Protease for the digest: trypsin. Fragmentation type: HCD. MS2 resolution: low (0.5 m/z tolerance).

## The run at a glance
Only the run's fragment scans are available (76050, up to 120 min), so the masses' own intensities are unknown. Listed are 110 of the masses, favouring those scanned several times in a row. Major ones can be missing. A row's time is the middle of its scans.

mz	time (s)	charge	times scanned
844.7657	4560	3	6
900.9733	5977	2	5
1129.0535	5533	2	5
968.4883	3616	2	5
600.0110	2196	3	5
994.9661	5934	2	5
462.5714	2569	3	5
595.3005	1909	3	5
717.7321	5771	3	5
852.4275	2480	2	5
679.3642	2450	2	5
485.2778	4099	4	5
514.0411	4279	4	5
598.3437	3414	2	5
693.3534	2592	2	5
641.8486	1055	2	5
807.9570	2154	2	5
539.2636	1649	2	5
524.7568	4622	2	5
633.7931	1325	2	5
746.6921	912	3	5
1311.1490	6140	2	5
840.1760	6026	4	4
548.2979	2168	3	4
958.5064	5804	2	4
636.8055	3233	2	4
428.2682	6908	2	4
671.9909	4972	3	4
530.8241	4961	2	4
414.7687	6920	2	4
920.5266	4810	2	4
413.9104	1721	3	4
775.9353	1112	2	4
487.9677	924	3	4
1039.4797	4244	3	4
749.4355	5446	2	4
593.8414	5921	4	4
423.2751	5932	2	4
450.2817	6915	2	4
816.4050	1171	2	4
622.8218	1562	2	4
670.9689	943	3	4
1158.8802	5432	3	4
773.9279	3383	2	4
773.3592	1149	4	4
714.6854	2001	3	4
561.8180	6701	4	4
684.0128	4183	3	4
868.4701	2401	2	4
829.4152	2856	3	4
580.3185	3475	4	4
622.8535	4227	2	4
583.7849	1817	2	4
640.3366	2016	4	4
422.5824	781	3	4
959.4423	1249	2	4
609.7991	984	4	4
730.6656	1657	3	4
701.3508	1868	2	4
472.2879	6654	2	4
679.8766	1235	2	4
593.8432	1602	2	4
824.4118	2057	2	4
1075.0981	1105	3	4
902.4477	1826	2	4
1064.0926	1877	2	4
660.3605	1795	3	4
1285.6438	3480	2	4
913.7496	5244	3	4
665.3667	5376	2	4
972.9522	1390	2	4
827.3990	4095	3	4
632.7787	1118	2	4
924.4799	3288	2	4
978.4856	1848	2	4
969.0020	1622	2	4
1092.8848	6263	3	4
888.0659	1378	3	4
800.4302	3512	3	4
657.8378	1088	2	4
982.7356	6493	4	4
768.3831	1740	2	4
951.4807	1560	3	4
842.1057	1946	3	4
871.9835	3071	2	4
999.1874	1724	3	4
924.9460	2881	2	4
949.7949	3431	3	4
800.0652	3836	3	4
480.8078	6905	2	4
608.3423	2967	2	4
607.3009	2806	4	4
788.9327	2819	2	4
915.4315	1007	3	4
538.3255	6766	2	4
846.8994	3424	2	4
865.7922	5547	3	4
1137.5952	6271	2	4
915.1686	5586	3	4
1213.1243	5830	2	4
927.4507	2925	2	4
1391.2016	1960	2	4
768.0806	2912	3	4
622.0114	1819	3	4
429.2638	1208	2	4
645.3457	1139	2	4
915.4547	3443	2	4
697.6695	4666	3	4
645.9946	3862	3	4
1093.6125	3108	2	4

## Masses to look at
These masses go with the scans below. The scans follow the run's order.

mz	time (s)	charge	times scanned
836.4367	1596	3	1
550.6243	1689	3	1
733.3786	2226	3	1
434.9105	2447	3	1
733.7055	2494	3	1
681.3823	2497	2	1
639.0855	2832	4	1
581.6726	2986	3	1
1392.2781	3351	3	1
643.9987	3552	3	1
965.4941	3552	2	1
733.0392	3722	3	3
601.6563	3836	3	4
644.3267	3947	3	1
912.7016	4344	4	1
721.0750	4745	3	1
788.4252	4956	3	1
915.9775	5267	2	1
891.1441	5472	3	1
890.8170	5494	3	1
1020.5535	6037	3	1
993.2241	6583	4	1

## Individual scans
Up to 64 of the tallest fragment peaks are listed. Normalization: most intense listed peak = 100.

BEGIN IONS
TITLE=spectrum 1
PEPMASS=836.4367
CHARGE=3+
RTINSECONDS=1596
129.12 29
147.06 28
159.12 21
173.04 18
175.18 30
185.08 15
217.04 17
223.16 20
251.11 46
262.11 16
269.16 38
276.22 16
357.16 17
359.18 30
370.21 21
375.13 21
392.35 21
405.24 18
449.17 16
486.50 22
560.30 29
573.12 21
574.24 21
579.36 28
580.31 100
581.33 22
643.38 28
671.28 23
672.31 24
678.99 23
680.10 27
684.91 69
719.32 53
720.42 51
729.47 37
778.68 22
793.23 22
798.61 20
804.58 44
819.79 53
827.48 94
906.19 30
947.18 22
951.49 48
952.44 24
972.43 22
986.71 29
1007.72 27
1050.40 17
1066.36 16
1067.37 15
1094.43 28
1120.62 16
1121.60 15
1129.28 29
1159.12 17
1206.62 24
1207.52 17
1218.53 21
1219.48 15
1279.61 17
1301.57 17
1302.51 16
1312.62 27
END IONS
Peak annotations:
- y2 +HI, 269.16
- y3 +T, 370.21
- y5 +PL, 580.31
- y9, 951.49
- y10 +V, 1050.40
- y13 +GTA, 1279.61
- y22++, 1129.28
- b2 +LH, 251.11
- b6, 672.31
- b7++ +H, 405.24
- b8 +Y, 972.43
- b10++ +QG, 579.36
- b14++, 729.47
- b13-H2O++, 684.91
- a2, 223.16
- b12++ or b19+++, 643.38
- y5 isotope, 581.33
- y9 isotope, 952.44
Hits:
- LHGVHQHYQGAGTAVNGTVPLTHI (very high)

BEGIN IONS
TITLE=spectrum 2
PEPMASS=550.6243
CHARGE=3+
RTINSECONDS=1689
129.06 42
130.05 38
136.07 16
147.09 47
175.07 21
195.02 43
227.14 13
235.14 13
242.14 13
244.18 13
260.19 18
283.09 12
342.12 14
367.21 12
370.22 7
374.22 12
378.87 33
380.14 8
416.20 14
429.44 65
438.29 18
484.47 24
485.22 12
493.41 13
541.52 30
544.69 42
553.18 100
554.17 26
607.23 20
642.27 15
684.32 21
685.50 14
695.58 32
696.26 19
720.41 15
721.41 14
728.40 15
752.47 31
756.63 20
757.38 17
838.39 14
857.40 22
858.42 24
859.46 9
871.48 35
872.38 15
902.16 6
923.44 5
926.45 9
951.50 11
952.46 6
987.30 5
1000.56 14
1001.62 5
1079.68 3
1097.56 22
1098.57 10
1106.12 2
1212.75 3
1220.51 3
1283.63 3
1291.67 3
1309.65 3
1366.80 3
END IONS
Peak annotations:
- y1 +K, 147.09
- y2 +L, 260.19
- y7++, 378.87
- y8 +D, 871.48
- y9 +E, 1000.56
- y10 +P, 1097.56
- y11 +D, 1212.75
- y11++, 607.23
- y12 +A, 1283.63
- y12++, 642.27
- y14++ +TA, 728.40
- b2 +HG, 195.02
- b4 +TA, 367.21
- b5 +A, 438.29
- b6 +D, 553.18
- b12, 1220.51
- b14++ +VA, 695.58
- b15++ +L, 752.47
- y1-H2O, 129.06
- y2-H2O, 242.14
- y10-H2O, 1079.68
- y7 or y15++, 756.63
- precursor-H2O+++, 544.69
- b6 isotope, 554.17
- y8 isotope, 872.38
- y9 isotope, 1001.62
- y10 isotope, 1098.57
Hits:
- HGTAADPEDAVRVALK (very high)

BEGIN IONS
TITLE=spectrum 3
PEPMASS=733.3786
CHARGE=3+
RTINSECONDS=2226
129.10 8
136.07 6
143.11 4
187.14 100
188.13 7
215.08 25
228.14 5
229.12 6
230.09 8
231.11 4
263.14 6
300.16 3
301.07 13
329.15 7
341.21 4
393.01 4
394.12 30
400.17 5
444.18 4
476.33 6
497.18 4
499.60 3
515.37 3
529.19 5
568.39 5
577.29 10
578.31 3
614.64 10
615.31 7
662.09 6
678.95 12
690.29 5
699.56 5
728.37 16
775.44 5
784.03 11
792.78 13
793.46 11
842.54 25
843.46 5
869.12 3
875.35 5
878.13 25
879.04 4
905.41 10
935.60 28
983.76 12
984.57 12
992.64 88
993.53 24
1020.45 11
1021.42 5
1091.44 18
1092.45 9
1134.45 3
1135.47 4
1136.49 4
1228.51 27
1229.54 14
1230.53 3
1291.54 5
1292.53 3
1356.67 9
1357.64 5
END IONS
Peak annotations:
- y4, 476.33
- y5 +T, 577.29
- y6 +L, 690.29
- y8 +NT, 905.41
- y9 +D, 1020.45
- y10 +A, 1091.44
- y11 +H, 1228.51
- y11++, 614.64
- y12 +K, 1356.67
- y12++, 678.95
- y13++ +V, 728.37
- y14++ +E, 792.78
- y15++ +V, 842.54
- y16++ +A, 878.13
- y18++ +ND, 992.64
- b2 +TL, 215.08
- b4 +ND, 444.18
- y14-H2O++, 784.03
- b5-H2O, 497.18
- a2, 187.14
- a3, 301.07
- y17++ or b17++, 935.60
- y5 isotope, 578.31
- y9 isotope, 1021.42
- y10 isotope, 1092.45
- y11 isotope, 1229.54
- y12 isotope, 1357.64
Hits:
- TLNDAVEVKHADNTLTFGPR (very high)

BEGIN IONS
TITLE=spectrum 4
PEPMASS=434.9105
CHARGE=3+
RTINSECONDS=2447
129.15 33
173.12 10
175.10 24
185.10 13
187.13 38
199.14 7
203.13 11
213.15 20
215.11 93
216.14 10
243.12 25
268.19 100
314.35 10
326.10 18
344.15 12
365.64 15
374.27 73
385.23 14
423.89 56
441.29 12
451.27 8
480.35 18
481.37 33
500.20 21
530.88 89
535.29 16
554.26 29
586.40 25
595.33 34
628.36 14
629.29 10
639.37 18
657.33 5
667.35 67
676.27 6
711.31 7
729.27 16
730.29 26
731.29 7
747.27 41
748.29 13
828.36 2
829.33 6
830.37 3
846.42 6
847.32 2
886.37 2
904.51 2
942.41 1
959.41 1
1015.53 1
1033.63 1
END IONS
Peak annotations:
- y1 +R, 175.10
- y4 +FRG, 535.29
- y4++, 268.19
- y6 +PD, 747.27
- y6++, 374.27
- y7 +V, 846.42
- y7++, 423.89
- y8 +L, 959.41
- y8++, 480.35
- y9++ +T, 530.88
- y10++ +E, 595.33
- b2 +IE, 243.12
- b3 +T, 344.15
- y7-NH3, 829.33
- y10-H2O++, 586.40
- a2, 215.11
- b3-H2O or y5++, 326.10
- y6 isotope, 748.29
- y7-NH3 isotope, 830.37
- y7 isotope, 847.32
Hits:
- IETLVPDFRGR (very high)

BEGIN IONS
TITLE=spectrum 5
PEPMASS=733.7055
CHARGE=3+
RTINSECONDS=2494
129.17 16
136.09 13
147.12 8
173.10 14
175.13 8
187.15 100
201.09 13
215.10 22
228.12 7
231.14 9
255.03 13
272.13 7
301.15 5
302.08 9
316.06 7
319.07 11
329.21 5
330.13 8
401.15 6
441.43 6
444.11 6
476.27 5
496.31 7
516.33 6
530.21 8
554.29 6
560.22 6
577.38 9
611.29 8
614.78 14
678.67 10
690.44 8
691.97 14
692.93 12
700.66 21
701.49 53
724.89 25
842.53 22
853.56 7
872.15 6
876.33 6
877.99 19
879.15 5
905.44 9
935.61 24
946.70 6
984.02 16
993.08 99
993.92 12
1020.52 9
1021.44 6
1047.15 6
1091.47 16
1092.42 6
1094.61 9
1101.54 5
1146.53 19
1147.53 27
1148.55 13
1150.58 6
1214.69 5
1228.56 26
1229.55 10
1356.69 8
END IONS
Compared with scan 3, the neutral mass is about 0.98 Da heavier. Recurring here: that scan's y10, y11, y11++, y12, y12++, y15++, y16++ and y18++.
Peak annotations:
- y1 +R, 175.13
- y2 +P, 272.13
- y3 +G, 329.21
- y4 +F, 476.27
- y5 +T, 577.38
- y6 +L, 690.44
- y8 +NT, 905.44
- y9 +D, 1020.52
- y10 +A, 1091.47
- y11 +H, 1228.56
- y11++, 614.78
- y12 +K, 1356.69
- y12++, 678.67
- y15++ +VEV, 842.53
- y16++ +A, 877.99
- y17++ +D, 935.61
- y18++ +N(+0.98), 993.08
- b2 +TL, 215.10
- b3 +N(+0.98), 330.13
- b5 +DA, 516.33
- y2-NH3, 255.03
- y5-NH3, 560.22
- y18-H2O++, 984.02
- b16-H2O++, 853.56
- a2, 187.15
- a3, 302.08
- y9 isotope, 1021.44
- y10 isotope, 1092.42
- y11 isotope, 1229.55
Hits:
- TLN(+0.98)DAVEVKHADNTLTFGPR (very high)

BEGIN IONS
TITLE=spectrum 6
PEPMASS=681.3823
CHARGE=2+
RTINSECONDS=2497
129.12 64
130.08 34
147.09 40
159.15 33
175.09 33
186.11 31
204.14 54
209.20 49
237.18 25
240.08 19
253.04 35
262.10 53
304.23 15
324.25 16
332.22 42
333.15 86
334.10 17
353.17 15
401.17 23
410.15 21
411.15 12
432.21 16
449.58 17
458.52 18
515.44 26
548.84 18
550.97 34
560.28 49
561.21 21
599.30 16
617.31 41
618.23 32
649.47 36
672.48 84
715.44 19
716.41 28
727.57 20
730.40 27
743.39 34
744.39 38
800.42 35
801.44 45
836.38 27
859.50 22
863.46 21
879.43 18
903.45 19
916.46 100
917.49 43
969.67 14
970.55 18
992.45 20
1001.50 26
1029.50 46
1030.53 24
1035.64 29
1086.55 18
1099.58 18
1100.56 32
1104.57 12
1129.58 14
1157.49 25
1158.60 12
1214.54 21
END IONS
Peak annotations:
- y1 +R, 175.09
- y4 +AVS, 432.21
- y5 +K, 560.28
- y7 +AV, 730.40
- y8 +E, 859.50
- y9 +G, 916.46
- y10 +I, 1029.50
- y10++, 515.44
- y11 +A, 1100.56
- y12 +N, 1214.54
- b3 +FNA, 333.15
- b10, 1001.50
- y2 or b2, 262.10
- y11++ or b11++, 550.97
- precursor-H2O++, 672.48
- y5 isotope, 561.21
- y9 isotope, 917.49
- y10 isotope, 1030.53
Hits:
- FNAIGEAVKAVSR (very high)

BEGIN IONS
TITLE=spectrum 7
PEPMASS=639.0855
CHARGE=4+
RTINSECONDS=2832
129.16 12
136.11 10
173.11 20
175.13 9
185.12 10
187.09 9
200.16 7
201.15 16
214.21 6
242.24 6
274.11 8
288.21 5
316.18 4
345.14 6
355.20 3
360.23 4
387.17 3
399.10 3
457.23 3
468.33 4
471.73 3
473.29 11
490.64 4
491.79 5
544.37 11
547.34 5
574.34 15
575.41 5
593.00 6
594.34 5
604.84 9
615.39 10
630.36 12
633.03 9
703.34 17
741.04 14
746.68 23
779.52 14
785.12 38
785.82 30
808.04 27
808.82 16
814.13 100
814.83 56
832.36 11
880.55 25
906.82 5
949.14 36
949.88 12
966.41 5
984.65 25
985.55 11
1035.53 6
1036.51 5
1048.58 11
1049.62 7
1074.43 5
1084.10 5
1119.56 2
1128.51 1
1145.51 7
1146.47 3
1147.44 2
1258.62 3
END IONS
Peak annotations: -
Hits: unassigned

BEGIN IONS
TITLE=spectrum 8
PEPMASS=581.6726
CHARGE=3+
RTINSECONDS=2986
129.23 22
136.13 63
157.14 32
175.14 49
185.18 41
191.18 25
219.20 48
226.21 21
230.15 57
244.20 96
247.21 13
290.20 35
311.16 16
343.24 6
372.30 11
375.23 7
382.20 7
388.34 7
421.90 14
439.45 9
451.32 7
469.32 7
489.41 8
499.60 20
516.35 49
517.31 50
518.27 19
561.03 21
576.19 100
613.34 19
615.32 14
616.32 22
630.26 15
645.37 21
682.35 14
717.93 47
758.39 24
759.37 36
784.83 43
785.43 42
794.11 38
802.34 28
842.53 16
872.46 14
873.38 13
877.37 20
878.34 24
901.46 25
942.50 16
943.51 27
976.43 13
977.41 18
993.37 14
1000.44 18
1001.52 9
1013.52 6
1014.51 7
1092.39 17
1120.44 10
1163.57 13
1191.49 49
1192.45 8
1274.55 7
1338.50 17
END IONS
Peak annotations:
- y1 +R, 175.14
- y2 +N(+0.98), 290.20
- y5 +AIR, 630.26
- y6++ +I, 372.30
- y7 +V, 842.53
- y7++, 421.90
- y9++ +GV, 499.60
- y11 +FE, 1274.55
- y14++ +LQA, 794.11
- b4, 469.32
- b5 +F, 616.32
- b7 +EG, 802.34
- b8 +V, 901.46
- b9 +V, 1000.44
- b14++, 784.83
- y1-H2O, 157.14
- y5-NH3, 613.34
- b9 isotope, 1001.52
Hits:
- RLQAFEGVVIAIRN(+0.98)R (very high)

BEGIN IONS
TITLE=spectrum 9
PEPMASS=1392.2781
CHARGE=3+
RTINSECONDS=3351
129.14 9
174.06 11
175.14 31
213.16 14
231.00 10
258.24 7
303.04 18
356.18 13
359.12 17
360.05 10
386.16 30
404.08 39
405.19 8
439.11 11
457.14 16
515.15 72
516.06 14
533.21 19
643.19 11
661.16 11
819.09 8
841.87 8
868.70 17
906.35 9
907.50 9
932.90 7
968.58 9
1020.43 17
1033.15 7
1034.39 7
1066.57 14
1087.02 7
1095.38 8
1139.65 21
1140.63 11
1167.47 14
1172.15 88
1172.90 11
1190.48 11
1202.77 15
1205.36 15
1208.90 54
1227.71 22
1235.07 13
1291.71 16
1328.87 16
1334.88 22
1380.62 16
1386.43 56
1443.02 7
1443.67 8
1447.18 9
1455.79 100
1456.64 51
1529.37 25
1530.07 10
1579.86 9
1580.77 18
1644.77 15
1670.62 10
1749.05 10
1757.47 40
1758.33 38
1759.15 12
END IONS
Peak annotations: -
Hits: no peptide assigned

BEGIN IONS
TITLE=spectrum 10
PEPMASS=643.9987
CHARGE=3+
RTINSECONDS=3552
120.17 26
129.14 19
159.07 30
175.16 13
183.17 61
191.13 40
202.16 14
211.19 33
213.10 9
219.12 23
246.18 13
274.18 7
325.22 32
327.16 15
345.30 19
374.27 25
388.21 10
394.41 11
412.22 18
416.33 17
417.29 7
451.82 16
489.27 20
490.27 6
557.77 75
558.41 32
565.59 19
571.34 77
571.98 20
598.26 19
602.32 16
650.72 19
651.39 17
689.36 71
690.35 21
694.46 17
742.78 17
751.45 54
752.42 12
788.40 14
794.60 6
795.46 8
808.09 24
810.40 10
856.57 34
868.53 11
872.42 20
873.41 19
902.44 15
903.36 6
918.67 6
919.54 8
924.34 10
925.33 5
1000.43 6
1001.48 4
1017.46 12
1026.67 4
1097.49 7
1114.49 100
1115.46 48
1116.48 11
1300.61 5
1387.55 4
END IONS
Peak annotations:
- y1 +R, 175.16
- y2 +A, 246.18
- y3 +K, 374.27
- y4 +D, 489.27
- y5 +L, 602.32
- y6 +S, 689.36
- y6++, 345.30
- y8 +NV, 902.44
- y8++, 451.82
- y9 +D, 1017.46
- y10 +P, 1114.49
- y10++, 557.77
- y11 +W, 1300.61
- y11++, 650.72
- y12 +S, 1387.55
- y12++, 694.46
- y13++ +N, 751.45
- y14++ +L, 808.09
- y15++ +P, 856.57
- y15+++, 571.34
- b2 +FA, 219.12
- b10++, 571.98
- y10-NH3, 1097.49
- a2, 191.13
- y7 or a7, 788.40
- Imm-W, 159.07
- y4 isotope, 490.27
- y6 isotope, 690.35
- y8 isotope, 903.36
- y10 isotope, 1115.46
Hits:
- FAPLNSWPDNVSLDKAR (very high)

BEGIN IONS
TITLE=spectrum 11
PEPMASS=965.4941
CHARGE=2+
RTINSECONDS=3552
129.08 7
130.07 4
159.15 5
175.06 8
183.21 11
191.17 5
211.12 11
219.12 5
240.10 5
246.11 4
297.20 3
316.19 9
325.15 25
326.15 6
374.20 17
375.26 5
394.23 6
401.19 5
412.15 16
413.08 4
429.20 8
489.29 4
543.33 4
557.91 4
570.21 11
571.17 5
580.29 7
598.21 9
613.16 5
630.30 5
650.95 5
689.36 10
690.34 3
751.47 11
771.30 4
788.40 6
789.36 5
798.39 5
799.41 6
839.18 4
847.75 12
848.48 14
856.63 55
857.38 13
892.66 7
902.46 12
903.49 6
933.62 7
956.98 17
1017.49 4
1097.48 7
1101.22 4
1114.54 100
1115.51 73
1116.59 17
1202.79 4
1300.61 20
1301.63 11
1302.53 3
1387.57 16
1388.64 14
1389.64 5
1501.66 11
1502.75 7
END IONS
The same neutral mass as scan 10, at another charge and at about the same time. Shared peaks include scan 10's y9, y10, y10++, y11, y11++, y12, y13++ and y15++.
Peak annotations:
- y1 +R, 175.06
- y2 +A, 246.11
- y3 +K, 374.20
- y4 +D, 489.29
- y6 +SL, 689.36
- y8 +NV, 902.46
- y9 +D, 1017.49
- y10 +P, 1114.54
- y10++, 557.91
- y11 +W, 1300.61
- y11++, 650.95
- y12 +S, 1387.57
- y13 +N, 1501.66
- y13++, 751.47
- y15++ +PL, 856.63
- b2 +FA, 219.12
- b3 +P, 316.19
- b4 +L, 429.20
- b5 +N, 543.33
- b6 +S, 630.30
- y7-NH3, 771.30
- y10-NH3, 1097.48
- b4-NH3, 412.15
- b6-NH3, 613.16
- b7-H2O, 798.39
- b7-NH3, 799.41
- a2, 191.17
- a4, 401.19
- Imm-W, 159.15
- y3 isotope, 375.26
- b4-NH3 isotope, 413.08
- y6 isotope, 690.34
- y8 isotope, 903.49
- y10 isotope, 1115.51
- y11 isotope, 1301.63
- y12 isotope, 1388.64
- y13 isotope, 1502.75
Hits:
- FAPLNSWPDNVSLDKAR (very high)

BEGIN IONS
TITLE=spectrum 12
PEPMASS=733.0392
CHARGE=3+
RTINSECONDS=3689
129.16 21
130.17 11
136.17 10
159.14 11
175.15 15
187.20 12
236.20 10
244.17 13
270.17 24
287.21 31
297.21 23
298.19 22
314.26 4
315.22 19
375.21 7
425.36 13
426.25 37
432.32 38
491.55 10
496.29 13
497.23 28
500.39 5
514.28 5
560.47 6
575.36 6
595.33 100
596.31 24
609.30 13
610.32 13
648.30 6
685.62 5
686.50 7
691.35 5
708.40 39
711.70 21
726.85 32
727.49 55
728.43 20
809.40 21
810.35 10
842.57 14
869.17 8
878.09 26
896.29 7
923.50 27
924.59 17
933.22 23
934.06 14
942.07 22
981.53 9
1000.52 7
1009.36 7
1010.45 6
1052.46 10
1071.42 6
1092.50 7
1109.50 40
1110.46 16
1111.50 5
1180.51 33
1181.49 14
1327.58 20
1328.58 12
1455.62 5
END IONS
Peak annotations:
- y1 +R, 175.15
- y3 +SI, 375.21
- y4 +G, 432.32
- y5 +Y, 595.33
- y6 +I, 708.40
- y7 +T, 809.40
- y8 +N, 923.50
- y9 +E, 1052.46
- y10 +G, 1109.50
- y11 +A, 1180.51
- y12 +F, 1327.58
- y13 +K, 1455.62
- y15++ +ID, 842.57
- y16++ +A, 878.09
- y17++ +Q, 942.07
- b2 +QW, 315.22
- b4 +QA, 514.28
- b5++ +I, 314.26
- y2-H2O, 270.17
- y6-NH3, 691.35
- y10-NH3, 1092.50
- y16-H2O++, 869.17
- y17-H2O++, 933.22
- b2-H2O, 297.21
- b3-NH3, 426.25
- b4-H2O, 496.29
- b4-NH3, 497.23
- b5-H2O, 609.30
- b8-NH3, 1000.52
- b9-NH3, 1071.42
- a2, 287.21
- precursor-H2O+++, 726.85
- Imm-Y, 136.17
- Imm-W, 159.14
- y5 isotope, 596.31
- y7 isotope, 810.35
- y8 isotope, 924.59
- y10 isotope, 1110.46
- y11 isotope, 1181.49
- y12 isotope, 1328.58
Hits:
- QWQAIDKFAGENTIYGSIR (very high)

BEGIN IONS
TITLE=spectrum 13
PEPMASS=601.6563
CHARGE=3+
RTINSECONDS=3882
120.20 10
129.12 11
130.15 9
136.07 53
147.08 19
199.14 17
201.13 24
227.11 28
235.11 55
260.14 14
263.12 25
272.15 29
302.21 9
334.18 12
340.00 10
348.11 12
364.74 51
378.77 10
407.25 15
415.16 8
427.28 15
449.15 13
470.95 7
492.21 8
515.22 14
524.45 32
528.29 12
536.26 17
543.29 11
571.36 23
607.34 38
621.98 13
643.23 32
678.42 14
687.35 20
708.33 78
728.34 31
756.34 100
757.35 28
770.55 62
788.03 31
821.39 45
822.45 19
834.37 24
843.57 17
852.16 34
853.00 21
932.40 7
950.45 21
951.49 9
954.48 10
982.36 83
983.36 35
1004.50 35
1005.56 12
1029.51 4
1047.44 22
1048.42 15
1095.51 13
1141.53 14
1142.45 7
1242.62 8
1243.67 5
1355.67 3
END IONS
Peak annotations:
- y1 +K, 147.08
- y2 +I, 260.14
- y3 +F, 407.25
- y4 +E, 536.26
- y5 +A, 607.34
- y6 +T, 708.33
- y7 +L, 821.39
- y8 +E, 950.45
- y9 +P, 1047.44
- y9++, 524.45
- y13++, 788.03
- y14++ +E, 852.16
- b5, 643.23
- b6 +L, 756.34
- b6++, 378.77
- b7++ +P, 427.28
- b8 +E, 982.36
- b8++, 492.21
- b9 +L, 1095.51
- y1-H2O, 129.12
- y8-H2O, 932.40
- y9-H2O, 1029.51
- y9-H2O++, 515.22
- y14-H2O++, 843.57
- b3-H2O, 340.00
- a2, 201.13
- a6, 728.34
- b6 isotope, 757.35
- y7 isotope, 822.45
- y8 isotope, 951.49
- b8 isotope, 983.36
- y9 isotope, 1048.42
Hits:
- VEERELPELTAEFIK (very high)

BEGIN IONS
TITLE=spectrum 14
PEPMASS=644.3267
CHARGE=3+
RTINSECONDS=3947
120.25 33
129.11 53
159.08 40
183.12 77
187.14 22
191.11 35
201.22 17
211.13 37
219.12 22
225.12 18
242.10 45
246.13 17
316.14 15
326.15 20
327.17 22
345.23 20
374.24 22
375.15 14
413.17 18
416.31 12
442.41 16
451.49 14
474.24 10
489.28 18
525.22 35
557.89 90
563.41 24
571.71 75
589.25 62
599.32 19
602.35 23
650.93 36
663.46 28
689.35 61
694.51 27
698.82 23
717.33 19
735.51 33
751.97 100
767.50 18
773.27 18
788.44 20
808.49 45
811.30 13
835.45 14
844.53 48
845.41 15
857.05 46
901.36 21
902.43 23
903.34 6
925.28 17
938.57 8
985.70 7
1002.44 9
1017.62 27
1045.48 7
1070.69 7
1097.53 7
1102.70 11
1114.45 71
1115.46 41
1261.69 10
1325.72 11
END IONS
Relative to scan 10, this peptide measures about 0.98 Da heavier. The peaks in common include scan 10's y9, y10, y10++, y11++, y12++, y14++, y15++ and y15+++.
Peak annotations:
- y2 +AR, 246.13
- y3 +K, 374.24
- y4 +D, 489.28
- y5 +L, 602.35
- y6 +S, 689.35
- y6++, 345.23
- y7 +V, 788.44
- y8 +N, 902.43
- y9 +D, 1017.62
- y10 +P, 1114.45
- y10++, 557.89
- y11++ +W, 650.93
- y12++ +S, 694.51
- y13++ +N(+0.98), 751.97
- y14++ +L, 808.49
- y15++ +P, 857.05
- y15+++, 571.71
- b2 +FA, 219.12
- b3 +P, 316.14
- y10-NH3, 1097.53
- b2-H2O, 201.22
- b10-H2O++, 563.41
- a2, 191.11
- Imm-F, 120.25
- Imm-W, 159.08
- y8 isotope, 903.34
- y10 isotope, 1115.46
Hits:
- FAPLN(+0.98)SWPDNVSLDKAR (high)

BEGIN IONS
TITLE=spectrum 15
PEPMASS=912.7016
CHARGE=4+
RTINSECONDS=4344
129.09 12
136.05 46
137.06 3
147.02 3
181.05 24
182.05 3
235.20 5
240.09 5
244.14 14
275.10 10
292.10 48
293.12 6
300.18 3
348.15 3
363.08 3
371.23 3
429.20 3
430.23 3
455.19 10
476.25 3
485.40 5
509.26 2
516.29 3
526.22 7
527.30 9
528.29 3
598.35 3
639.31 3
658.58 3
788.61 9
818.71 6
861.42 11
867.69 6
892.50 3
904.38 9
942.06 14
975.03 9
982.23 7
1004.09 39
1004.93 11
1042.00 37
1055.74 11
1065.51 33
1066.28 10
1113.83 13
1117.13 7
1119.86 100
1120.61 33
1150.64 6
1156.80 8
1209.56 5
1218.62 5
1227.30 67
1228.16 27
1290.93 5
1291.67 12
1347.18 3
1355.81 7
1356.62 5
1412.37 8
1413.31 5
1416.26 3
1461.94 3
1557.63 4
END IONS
Peak annotations:
- y1 +K, 147.02
- y2 +P, 244.14
- y4 +PW, 527.30
- y5 +A, 598.35
- y8++ +RSK, 485.40
- y13++, 788.61
- y17++, 982.23
- y18++ +F, 1055.74
- y21++ +PMD, 1227.30
- y22+++ +K, 861.42
- y23++ +E, 1355.81
- y23+++, 904.38
- y24++ +L, 1412.37
- y24+++, 942.06
- y26+++ +SV, 1004.09
- y27+++ +L, 1042.00
- y28+++ +A, 1065.51
- y29+++ +Y, 1119.86
- b2 +YQ, 292.10
- b3 +Y, 455.19
- b4 +A, 526.22
- b5 +L, 639.31
- y1-H2O, 129.09
- b2-NH3, 275.10
- y25+++ or b25+++, 975.03
- Imm-Y, 136.05
- y4 isotope, 528.29
Hits:
- YQYALSVLEKPMDFTGNDTYNLDRSKAPWPK (very high)

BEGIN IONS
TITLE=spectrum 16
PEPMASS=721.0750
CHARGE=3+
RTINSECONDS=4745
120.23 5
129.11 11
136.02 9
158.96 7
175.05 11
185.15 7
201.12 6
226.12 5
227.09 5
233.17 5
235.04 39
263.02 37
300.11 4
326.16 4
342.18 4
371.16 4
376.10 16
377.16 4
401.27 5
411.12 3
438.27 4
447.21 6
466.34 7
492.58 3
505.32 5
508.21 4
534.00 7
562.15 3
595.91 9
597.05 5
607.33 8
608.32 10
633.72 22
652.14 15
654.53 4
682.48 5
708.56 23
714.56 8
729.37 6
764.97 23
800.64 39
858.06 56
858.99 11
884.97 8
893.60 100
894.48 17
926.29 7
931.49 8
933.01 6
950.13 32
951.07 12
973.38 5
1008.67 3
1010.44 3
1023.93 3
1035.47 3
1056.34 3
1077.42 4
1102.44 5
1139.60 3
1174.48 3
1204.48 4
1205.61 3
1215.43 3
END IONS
Peak annotations:
- y1 +R, 175.05
- y3++ +IY, 226.12
- y4 +G, 508.21
- y5 +V, 607.33
- y8 +PQV, 931.49
- y8++, 466.34
- y10++ +RK, 608.32
- y11++ +S, 652.14
- y12++ +L, 708.56
- y13++ +I, 764.97
- y14++ +A, 800.64
- y15++ +D, 858.06
- y16++ +A, 893.60
- y16+++, 595.91
- y17++ +I, 950.13
- y17+++, 633.72
- b2 +DF, 263.02
- b3 +I, 376.10
- b4 +A, 447.21
- b5 +D, 562.15
- b10, 1102.44
- a2, 235.04
- Imm-Y, 136.02
- b3 isotope, 377.16
Hits:
- DFIADAILSRKPQVVGIYR (very high)

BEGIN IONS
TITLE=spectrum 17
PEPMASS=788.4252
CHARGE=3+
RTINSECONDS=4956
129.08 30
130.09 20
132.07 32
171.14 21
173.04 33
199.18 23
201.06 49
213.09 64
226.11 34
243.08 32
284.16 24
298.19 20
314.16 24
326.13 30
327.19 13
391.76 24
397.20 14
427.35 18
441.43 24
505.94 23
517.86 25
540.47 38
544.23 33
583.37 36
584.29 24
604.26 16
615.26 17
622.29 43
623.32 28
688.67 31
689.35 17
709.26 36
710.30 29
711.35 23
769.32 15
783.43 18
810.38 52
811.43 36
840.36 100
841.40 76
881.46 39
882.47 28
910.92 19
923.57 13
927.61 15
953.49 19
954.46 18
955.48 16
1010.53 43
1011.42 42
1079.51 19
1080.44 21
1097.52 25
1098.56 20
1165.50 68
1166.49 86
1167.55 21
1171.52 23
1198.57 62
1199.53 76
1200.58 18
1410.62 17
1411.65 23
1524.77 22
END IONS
Peak annotations:
- y1 +I, 132.07
- y4 +PWE, 544.23
- y5 +A, 615.26
- y7 +PK, 840.36
- y8 +I, 953.49
- y10 +PD, 1165.50
- b2 +AE, 201.06
- b3 +L, 314.16
- b4 +L, 427.35
- b7 +RQV, 810.38
- b8 +A, 881.46
- b8++, 441.43
- b9 +E, 1010.53
- b9++, 505.94
- b10 +S, 1097.52
- b11 +T, 1198.57
- b13 +PD, 1410.62
- b17++, 910.92
- b10-H2O, 1079.51
- b10-H2O++, 540.47
- a2, 173.04
- y10++ or b5, 583.37
- b8 isotope, 882.47
- b10 isotope, 1098.56
Hits:
- AELLRQVAESTPDIPKAPWEI (very high)

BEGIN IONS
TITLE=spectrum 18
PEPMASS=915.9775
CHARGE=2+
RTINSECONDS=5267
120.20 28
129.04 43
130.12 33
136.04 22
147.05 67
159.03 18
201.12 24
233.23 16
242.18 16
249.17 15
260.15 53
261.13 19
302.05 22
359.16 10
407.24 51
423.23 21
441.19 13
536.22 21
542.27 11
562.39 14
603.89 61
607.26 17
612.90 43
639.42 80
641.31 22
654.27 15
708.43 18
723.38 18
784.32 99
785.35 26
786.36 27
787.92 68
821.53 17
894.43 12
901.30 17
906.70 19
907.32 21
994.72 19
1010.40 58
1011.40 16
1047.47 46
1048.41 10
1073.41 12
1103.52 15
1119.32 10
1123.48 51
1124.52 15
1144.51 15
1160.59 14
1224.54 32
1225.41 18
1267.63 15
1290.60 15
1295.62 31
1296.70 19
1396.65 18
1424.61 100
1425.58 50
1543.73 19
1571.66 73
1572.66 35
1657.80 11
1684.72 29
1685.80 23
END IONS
Compared with scan 13, the neutral mass is about 27.99 Da heavier. Shared peaks include that scan's y2, y3, y4, y5, y6, y7, y9 and y13++. Shifted by that mass, divided by the ion's charge: scan 13's b6 to 784.32, b7++ to 441.19, b8 to 1010.40, b9 to 1123.48.
Peak annotations:
- y1 +K, 147.05
- y2 +I, 260.15
- y3 +F, 407.24
- y4 +E, 536.22
- y5 +A, 607.26
- y6 +T, 708.43
- y7 +L, 821.53
- y9 +PE, 1047.47
- y10 +L, 1160.59
- y12++ +RE, 723.38
- y13++ +E, 787.92
- b4, 542.27
- b6 +EL, 784.32
- b7++ +P, 441.19
- b8 +E, 1010.40
- b9 +L, 1123.48
- b9++, 562.39
- b10 +T, 1224.54
- b10++, 612.90
- b11 +A, 1295.62
- b12 +E, 1424.61
- b13 +F, 1571.66
- b13++, 786.36
- b14 +I, 1684.72
- y1-H2O, 129.04
- y2-H2O, 242.18
- b5-NH3, 654.27
- a11, 1267.63
- a12, 1396.65
- a13, 1543.73
- b6 isotope, 785.35
- b8 isotope, 1011.40
- y9 isotope, 1048.41
- b9 isotope, 1124.52
- b10 isotope, 1225.41
- b11 isotope, 1296.70
- b12 isotope, 1425.58
- b13 isotope, 1572.66
Hits:
- (+27.99)-VEERELPELTAEFIK (moderate)

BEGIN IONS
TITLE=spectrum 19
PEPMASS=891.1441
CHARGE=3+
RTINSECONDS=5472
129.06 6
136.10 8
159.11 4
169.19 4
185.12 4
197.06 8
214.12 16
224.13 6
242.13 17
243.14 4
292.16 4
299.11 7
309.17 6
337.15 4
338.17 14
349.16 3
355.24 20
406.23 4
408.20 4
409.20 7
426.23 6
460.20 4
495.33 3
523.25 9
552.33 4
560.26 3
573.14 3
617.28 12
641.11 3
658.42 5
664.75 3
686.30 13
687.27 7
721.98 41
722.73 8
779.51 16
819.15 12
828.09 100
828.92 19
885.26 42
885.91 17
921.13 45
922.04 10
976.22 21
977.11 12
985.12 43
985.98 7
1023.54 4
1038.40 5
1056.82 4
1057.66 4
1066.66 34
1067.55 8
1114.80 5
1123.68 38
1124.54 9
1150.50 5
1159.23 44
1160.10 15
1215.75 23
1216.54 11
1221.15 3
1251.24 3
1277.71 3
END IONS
Peak annotations:
- y5, 617.28
- y5++, 309.17
- y13++, 721.98
- y14++ +N(+0.98), 779.51
- y15++ +P, 828.09
- y18++ +QSV, 985.12
- y19++ +Y, 1066.66
- y20++ +N, 1123.68
- y21++ +A, 1159.23
- b2 +QL, 242.13
- b3 +L, 355.24
- b4 +A, 426.23
- y15-H2O++, 819.15
- y18-H2O++, 976.22
- b2-H2O, 224.13
- b3-H2O, 337.15
- b3-NH3, 338.17
- b4-H2O, 408.20
- b4-NH3, 409.20
- b5-NH3, 523.25
- b6-NH3, 686.30
- a2, 214.12
- y17++ or b17++, 921.13
- y11 or y22++, 1215.75
- precursor-H2O+++, 885.26
- Imm-Y, 136.10
- b6-NH3 isotope, 687.27
Hits:
- QLLANYQSVPN(+0.98)NLISAIVDANRTR (moderate)
- QLLANYQSVPN(+0.98)NIISAIVDANRTR (very low)
- QLLANYQSVPNN(+0.98)LISAIVDANRTR (very low)

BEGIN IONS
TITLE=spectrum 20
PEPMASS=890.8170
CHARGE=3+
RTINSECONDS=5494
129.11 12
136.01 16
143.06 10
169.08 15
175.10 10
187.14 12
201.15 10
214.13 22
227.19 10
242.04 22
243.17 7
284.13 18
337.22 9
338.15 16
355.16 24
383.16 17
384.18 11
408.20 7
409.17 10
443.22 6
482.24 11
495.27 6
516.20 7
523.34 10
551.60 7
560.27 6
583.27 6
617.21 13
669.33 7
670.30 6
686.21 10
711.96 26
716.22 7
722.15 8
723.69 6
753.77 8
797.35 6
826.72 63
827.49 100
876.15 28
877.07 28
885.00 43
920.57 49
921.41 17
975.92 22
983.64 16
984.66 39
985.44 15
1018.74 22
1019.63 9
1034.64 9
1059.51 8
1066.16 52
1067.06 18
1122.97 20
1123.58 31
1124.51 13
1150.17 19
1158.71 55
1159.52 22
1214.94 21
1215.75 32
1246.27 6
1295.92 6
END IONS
Peak annotations:
- y1 +R, 175.10
- y5, 617.21
- y11, 1215.75
- y13++ +NL, 722.15
- y15++ +PN, 827.49
- y16++ +V, 877.07
- y18++ +QS, 984.66
- y19++ +Y, 1066.16
- y20++ +N, 1123.58
- y21++ +A, 1158.71
- y22++ +L, 1214.94
- b2 +QL, 242.04
- b3 +L, 355.16
- b3-H2O, 337.22
- b3-NH3, 338.15
- b4-H2O, 408.20
- b4-NH3, 409.17
- b5-NH3, 523.34
- b6-NH3, 686.21
- b19-H2O++, 1018.74
- a2, 214.13
- y17++ or b17++, 920.57
- precursor-H2O+++, 885.00
- Imm-Y, 136.01
Hits:
- QLLANYQSVPNNLISAIVDANRTR (moderate)
- QLLANYQSVPNNIISAIVDANRTR (very low)

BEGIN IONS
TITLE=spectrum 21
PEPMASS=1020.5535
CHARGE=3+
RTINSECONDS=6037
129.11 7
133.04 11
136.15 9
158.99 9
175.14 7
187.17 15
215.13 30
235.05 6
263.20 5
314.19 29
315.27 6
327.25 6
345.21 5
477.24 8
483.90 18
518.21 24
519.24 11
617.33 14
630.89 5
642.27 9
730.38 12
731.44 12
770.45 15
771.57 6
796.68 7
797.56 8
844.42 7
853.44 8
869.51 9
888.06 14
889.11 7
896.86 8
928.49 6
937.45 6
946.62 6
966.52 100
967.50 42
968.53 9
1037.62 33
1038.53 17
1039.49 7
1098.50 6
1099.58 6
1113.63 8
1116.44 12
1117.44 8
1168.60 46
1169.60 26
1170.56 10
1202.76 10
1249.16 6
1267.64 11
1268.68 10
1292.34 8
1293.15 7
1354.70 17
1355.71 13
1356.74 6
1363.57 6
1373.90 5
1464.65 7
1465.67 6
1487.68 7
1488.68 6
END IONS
Peak annotations:
- y1 +R, 175.14
- y3 +GL, 345.21
- y6 +ALL, 642.27
- y8 +GA, 770.45
- y9 +V, 869.51
- y10 +P, 966.52
- y10++, 483.90
- y11 +A, 1037.62
- y12 +M, 1168.60
- y13 +V, 1267.64
- y14 +S, 1354.70
- y25++, 1292.34
- y26++ +Y, 1373.90
- b2 +TL, 215.13
- b3 +V, 314.19
- b4 +Y, 477.24
- b12, 1363.57
- b13 +T, 1464.65
- b14++ +Q, 796.68
- b15++ +L, 853.44
- b16++ +S, 896.86
- y3-H2O, 327.25
- b8-H2O, 928.49
- b15-H2O++, 844.42
- b16-H2O++, 888.06
- b17-H2O++, 937.45
- a2, 187.17
- a6, 617.33
- Imm-Y, 136.15
- y8 isotope, 771.57
- y10 isotope, 967.50
- y11 isotope, 1038.53
- y12 isotope, 1169.60
- y13 isotope, 1268.68
- y14 isotope, 1355.71
- b13 isotope, 1465.67
Hits:
- TLVYPAK(+42.01)MTDSNTQLSVMAPVGAALLGLR (low)

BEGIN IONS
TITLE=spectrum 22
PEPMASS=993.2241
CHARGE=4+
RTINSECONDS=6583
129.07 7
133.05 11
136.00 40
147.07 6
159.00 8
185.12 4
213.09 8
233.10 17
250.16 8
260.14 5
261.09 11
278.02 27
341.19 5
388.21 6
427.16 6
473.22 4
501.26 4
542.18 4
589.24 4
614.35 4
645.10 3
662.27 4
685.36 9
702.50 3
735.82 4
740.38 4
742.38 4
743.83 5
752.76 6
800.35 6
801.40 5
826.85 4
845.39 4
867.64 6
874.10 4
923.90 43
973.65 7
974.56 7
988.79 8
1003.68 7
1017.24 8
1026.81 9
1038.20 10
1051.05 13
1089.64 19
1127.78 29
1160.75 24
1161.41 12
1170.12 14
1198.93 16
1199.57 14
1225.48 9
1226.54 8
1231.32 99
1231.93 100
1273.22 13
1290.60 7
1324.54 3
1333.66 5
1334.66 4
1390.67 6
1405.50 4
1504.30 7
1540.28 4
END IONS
Peak annotations:
- y1 +K, 147.07
- y2 +L, 260.14
- y3 +Q, 388.21
- y4 +I, 501.26
- y5 +L, 614.35
- y6 +A, 685.36
- y7 +D, 800.35
- y9 +LL, 1026.81
- y11++ +MM, 645.10
- y12++ +D, 702.50
- y17++, 973.65
- y18++ +E, 1038.20
- y26++, 1540.28
- y27+++ +A, 1051.05
- y29+++ +DD, 1127.78
- y30+++ +V, 1160.75
- y31+++ +D, 1198.93
- y32+++ +P, 1231.32
- b2 +YN, 278.02
- b5 +PDV, 589.24
- y1-H2O, 129.07
- b2-NH3, 261.09
- b4-NH3, 473.22
- a2, 250.16
- b28-H2O+++ or y28+++, 1089.64
- Imm-Y, 136.00
Hits:
- YNPDVDDAPRMQDYTLEAEEGRDMMLLDALIQLK with an M+1 precursor (very high)

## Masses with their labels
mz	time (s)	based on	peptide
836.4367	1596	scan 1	LHGVHQHYQGAGTAVNGTVPLTHI
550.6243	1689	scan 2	HGTAADPEDAVRVALK
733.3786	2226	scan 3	TLNDAVEVKHADNTLTFGPR
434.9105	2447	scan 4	IETLVPDFRGR
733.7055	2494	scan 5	TLN(+0.98)DAVEVKHADNTLTFGPR
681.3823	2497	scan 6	FNAIGEAVKAVSR
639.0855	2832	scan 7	unknown
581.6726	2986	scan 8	RLQAFEGVVIAIRN(+0.98)R
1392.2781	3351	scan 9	unknown
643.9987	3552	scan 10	FAPLNSWPDNVSLDKAR
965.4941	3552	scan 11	FAPLNSWPDNVSLDKAR
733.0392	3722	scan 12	QWQAIDKFAGENTIYGSIR
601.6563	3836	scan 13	VEERELPELTAEFIK
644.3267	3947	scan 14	FAPLN(+0.98)SWPDNVSLDKAR
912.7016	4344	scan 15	YQYALSVLEKPMDFTGNDTYNLDRSKAPWPK
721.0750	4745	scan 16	DFIADAILSRKPQVVGIYR
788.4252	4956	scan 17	AELLRQVAESTPDIPKAPWEI
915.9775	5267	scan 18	(+27.99)-VEERELPELTAEFIK (uncertain)
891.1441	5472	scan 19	QLLANYQSVPN(+0.98)NLISAIVDANRTR (site uncertain)
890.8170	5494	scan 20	QLLANYQSVPNNLISAIVDANRTR (I or L uncertain)
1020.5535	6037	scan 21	TLVYPAK(+42.01)MTDSNTQLSVMAPVGAALLGLR (uncertain)
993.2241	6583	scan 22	YNPDVDDAPRMQDYTLEAEEGRDMMLLDALIQLK with an M+1 precursor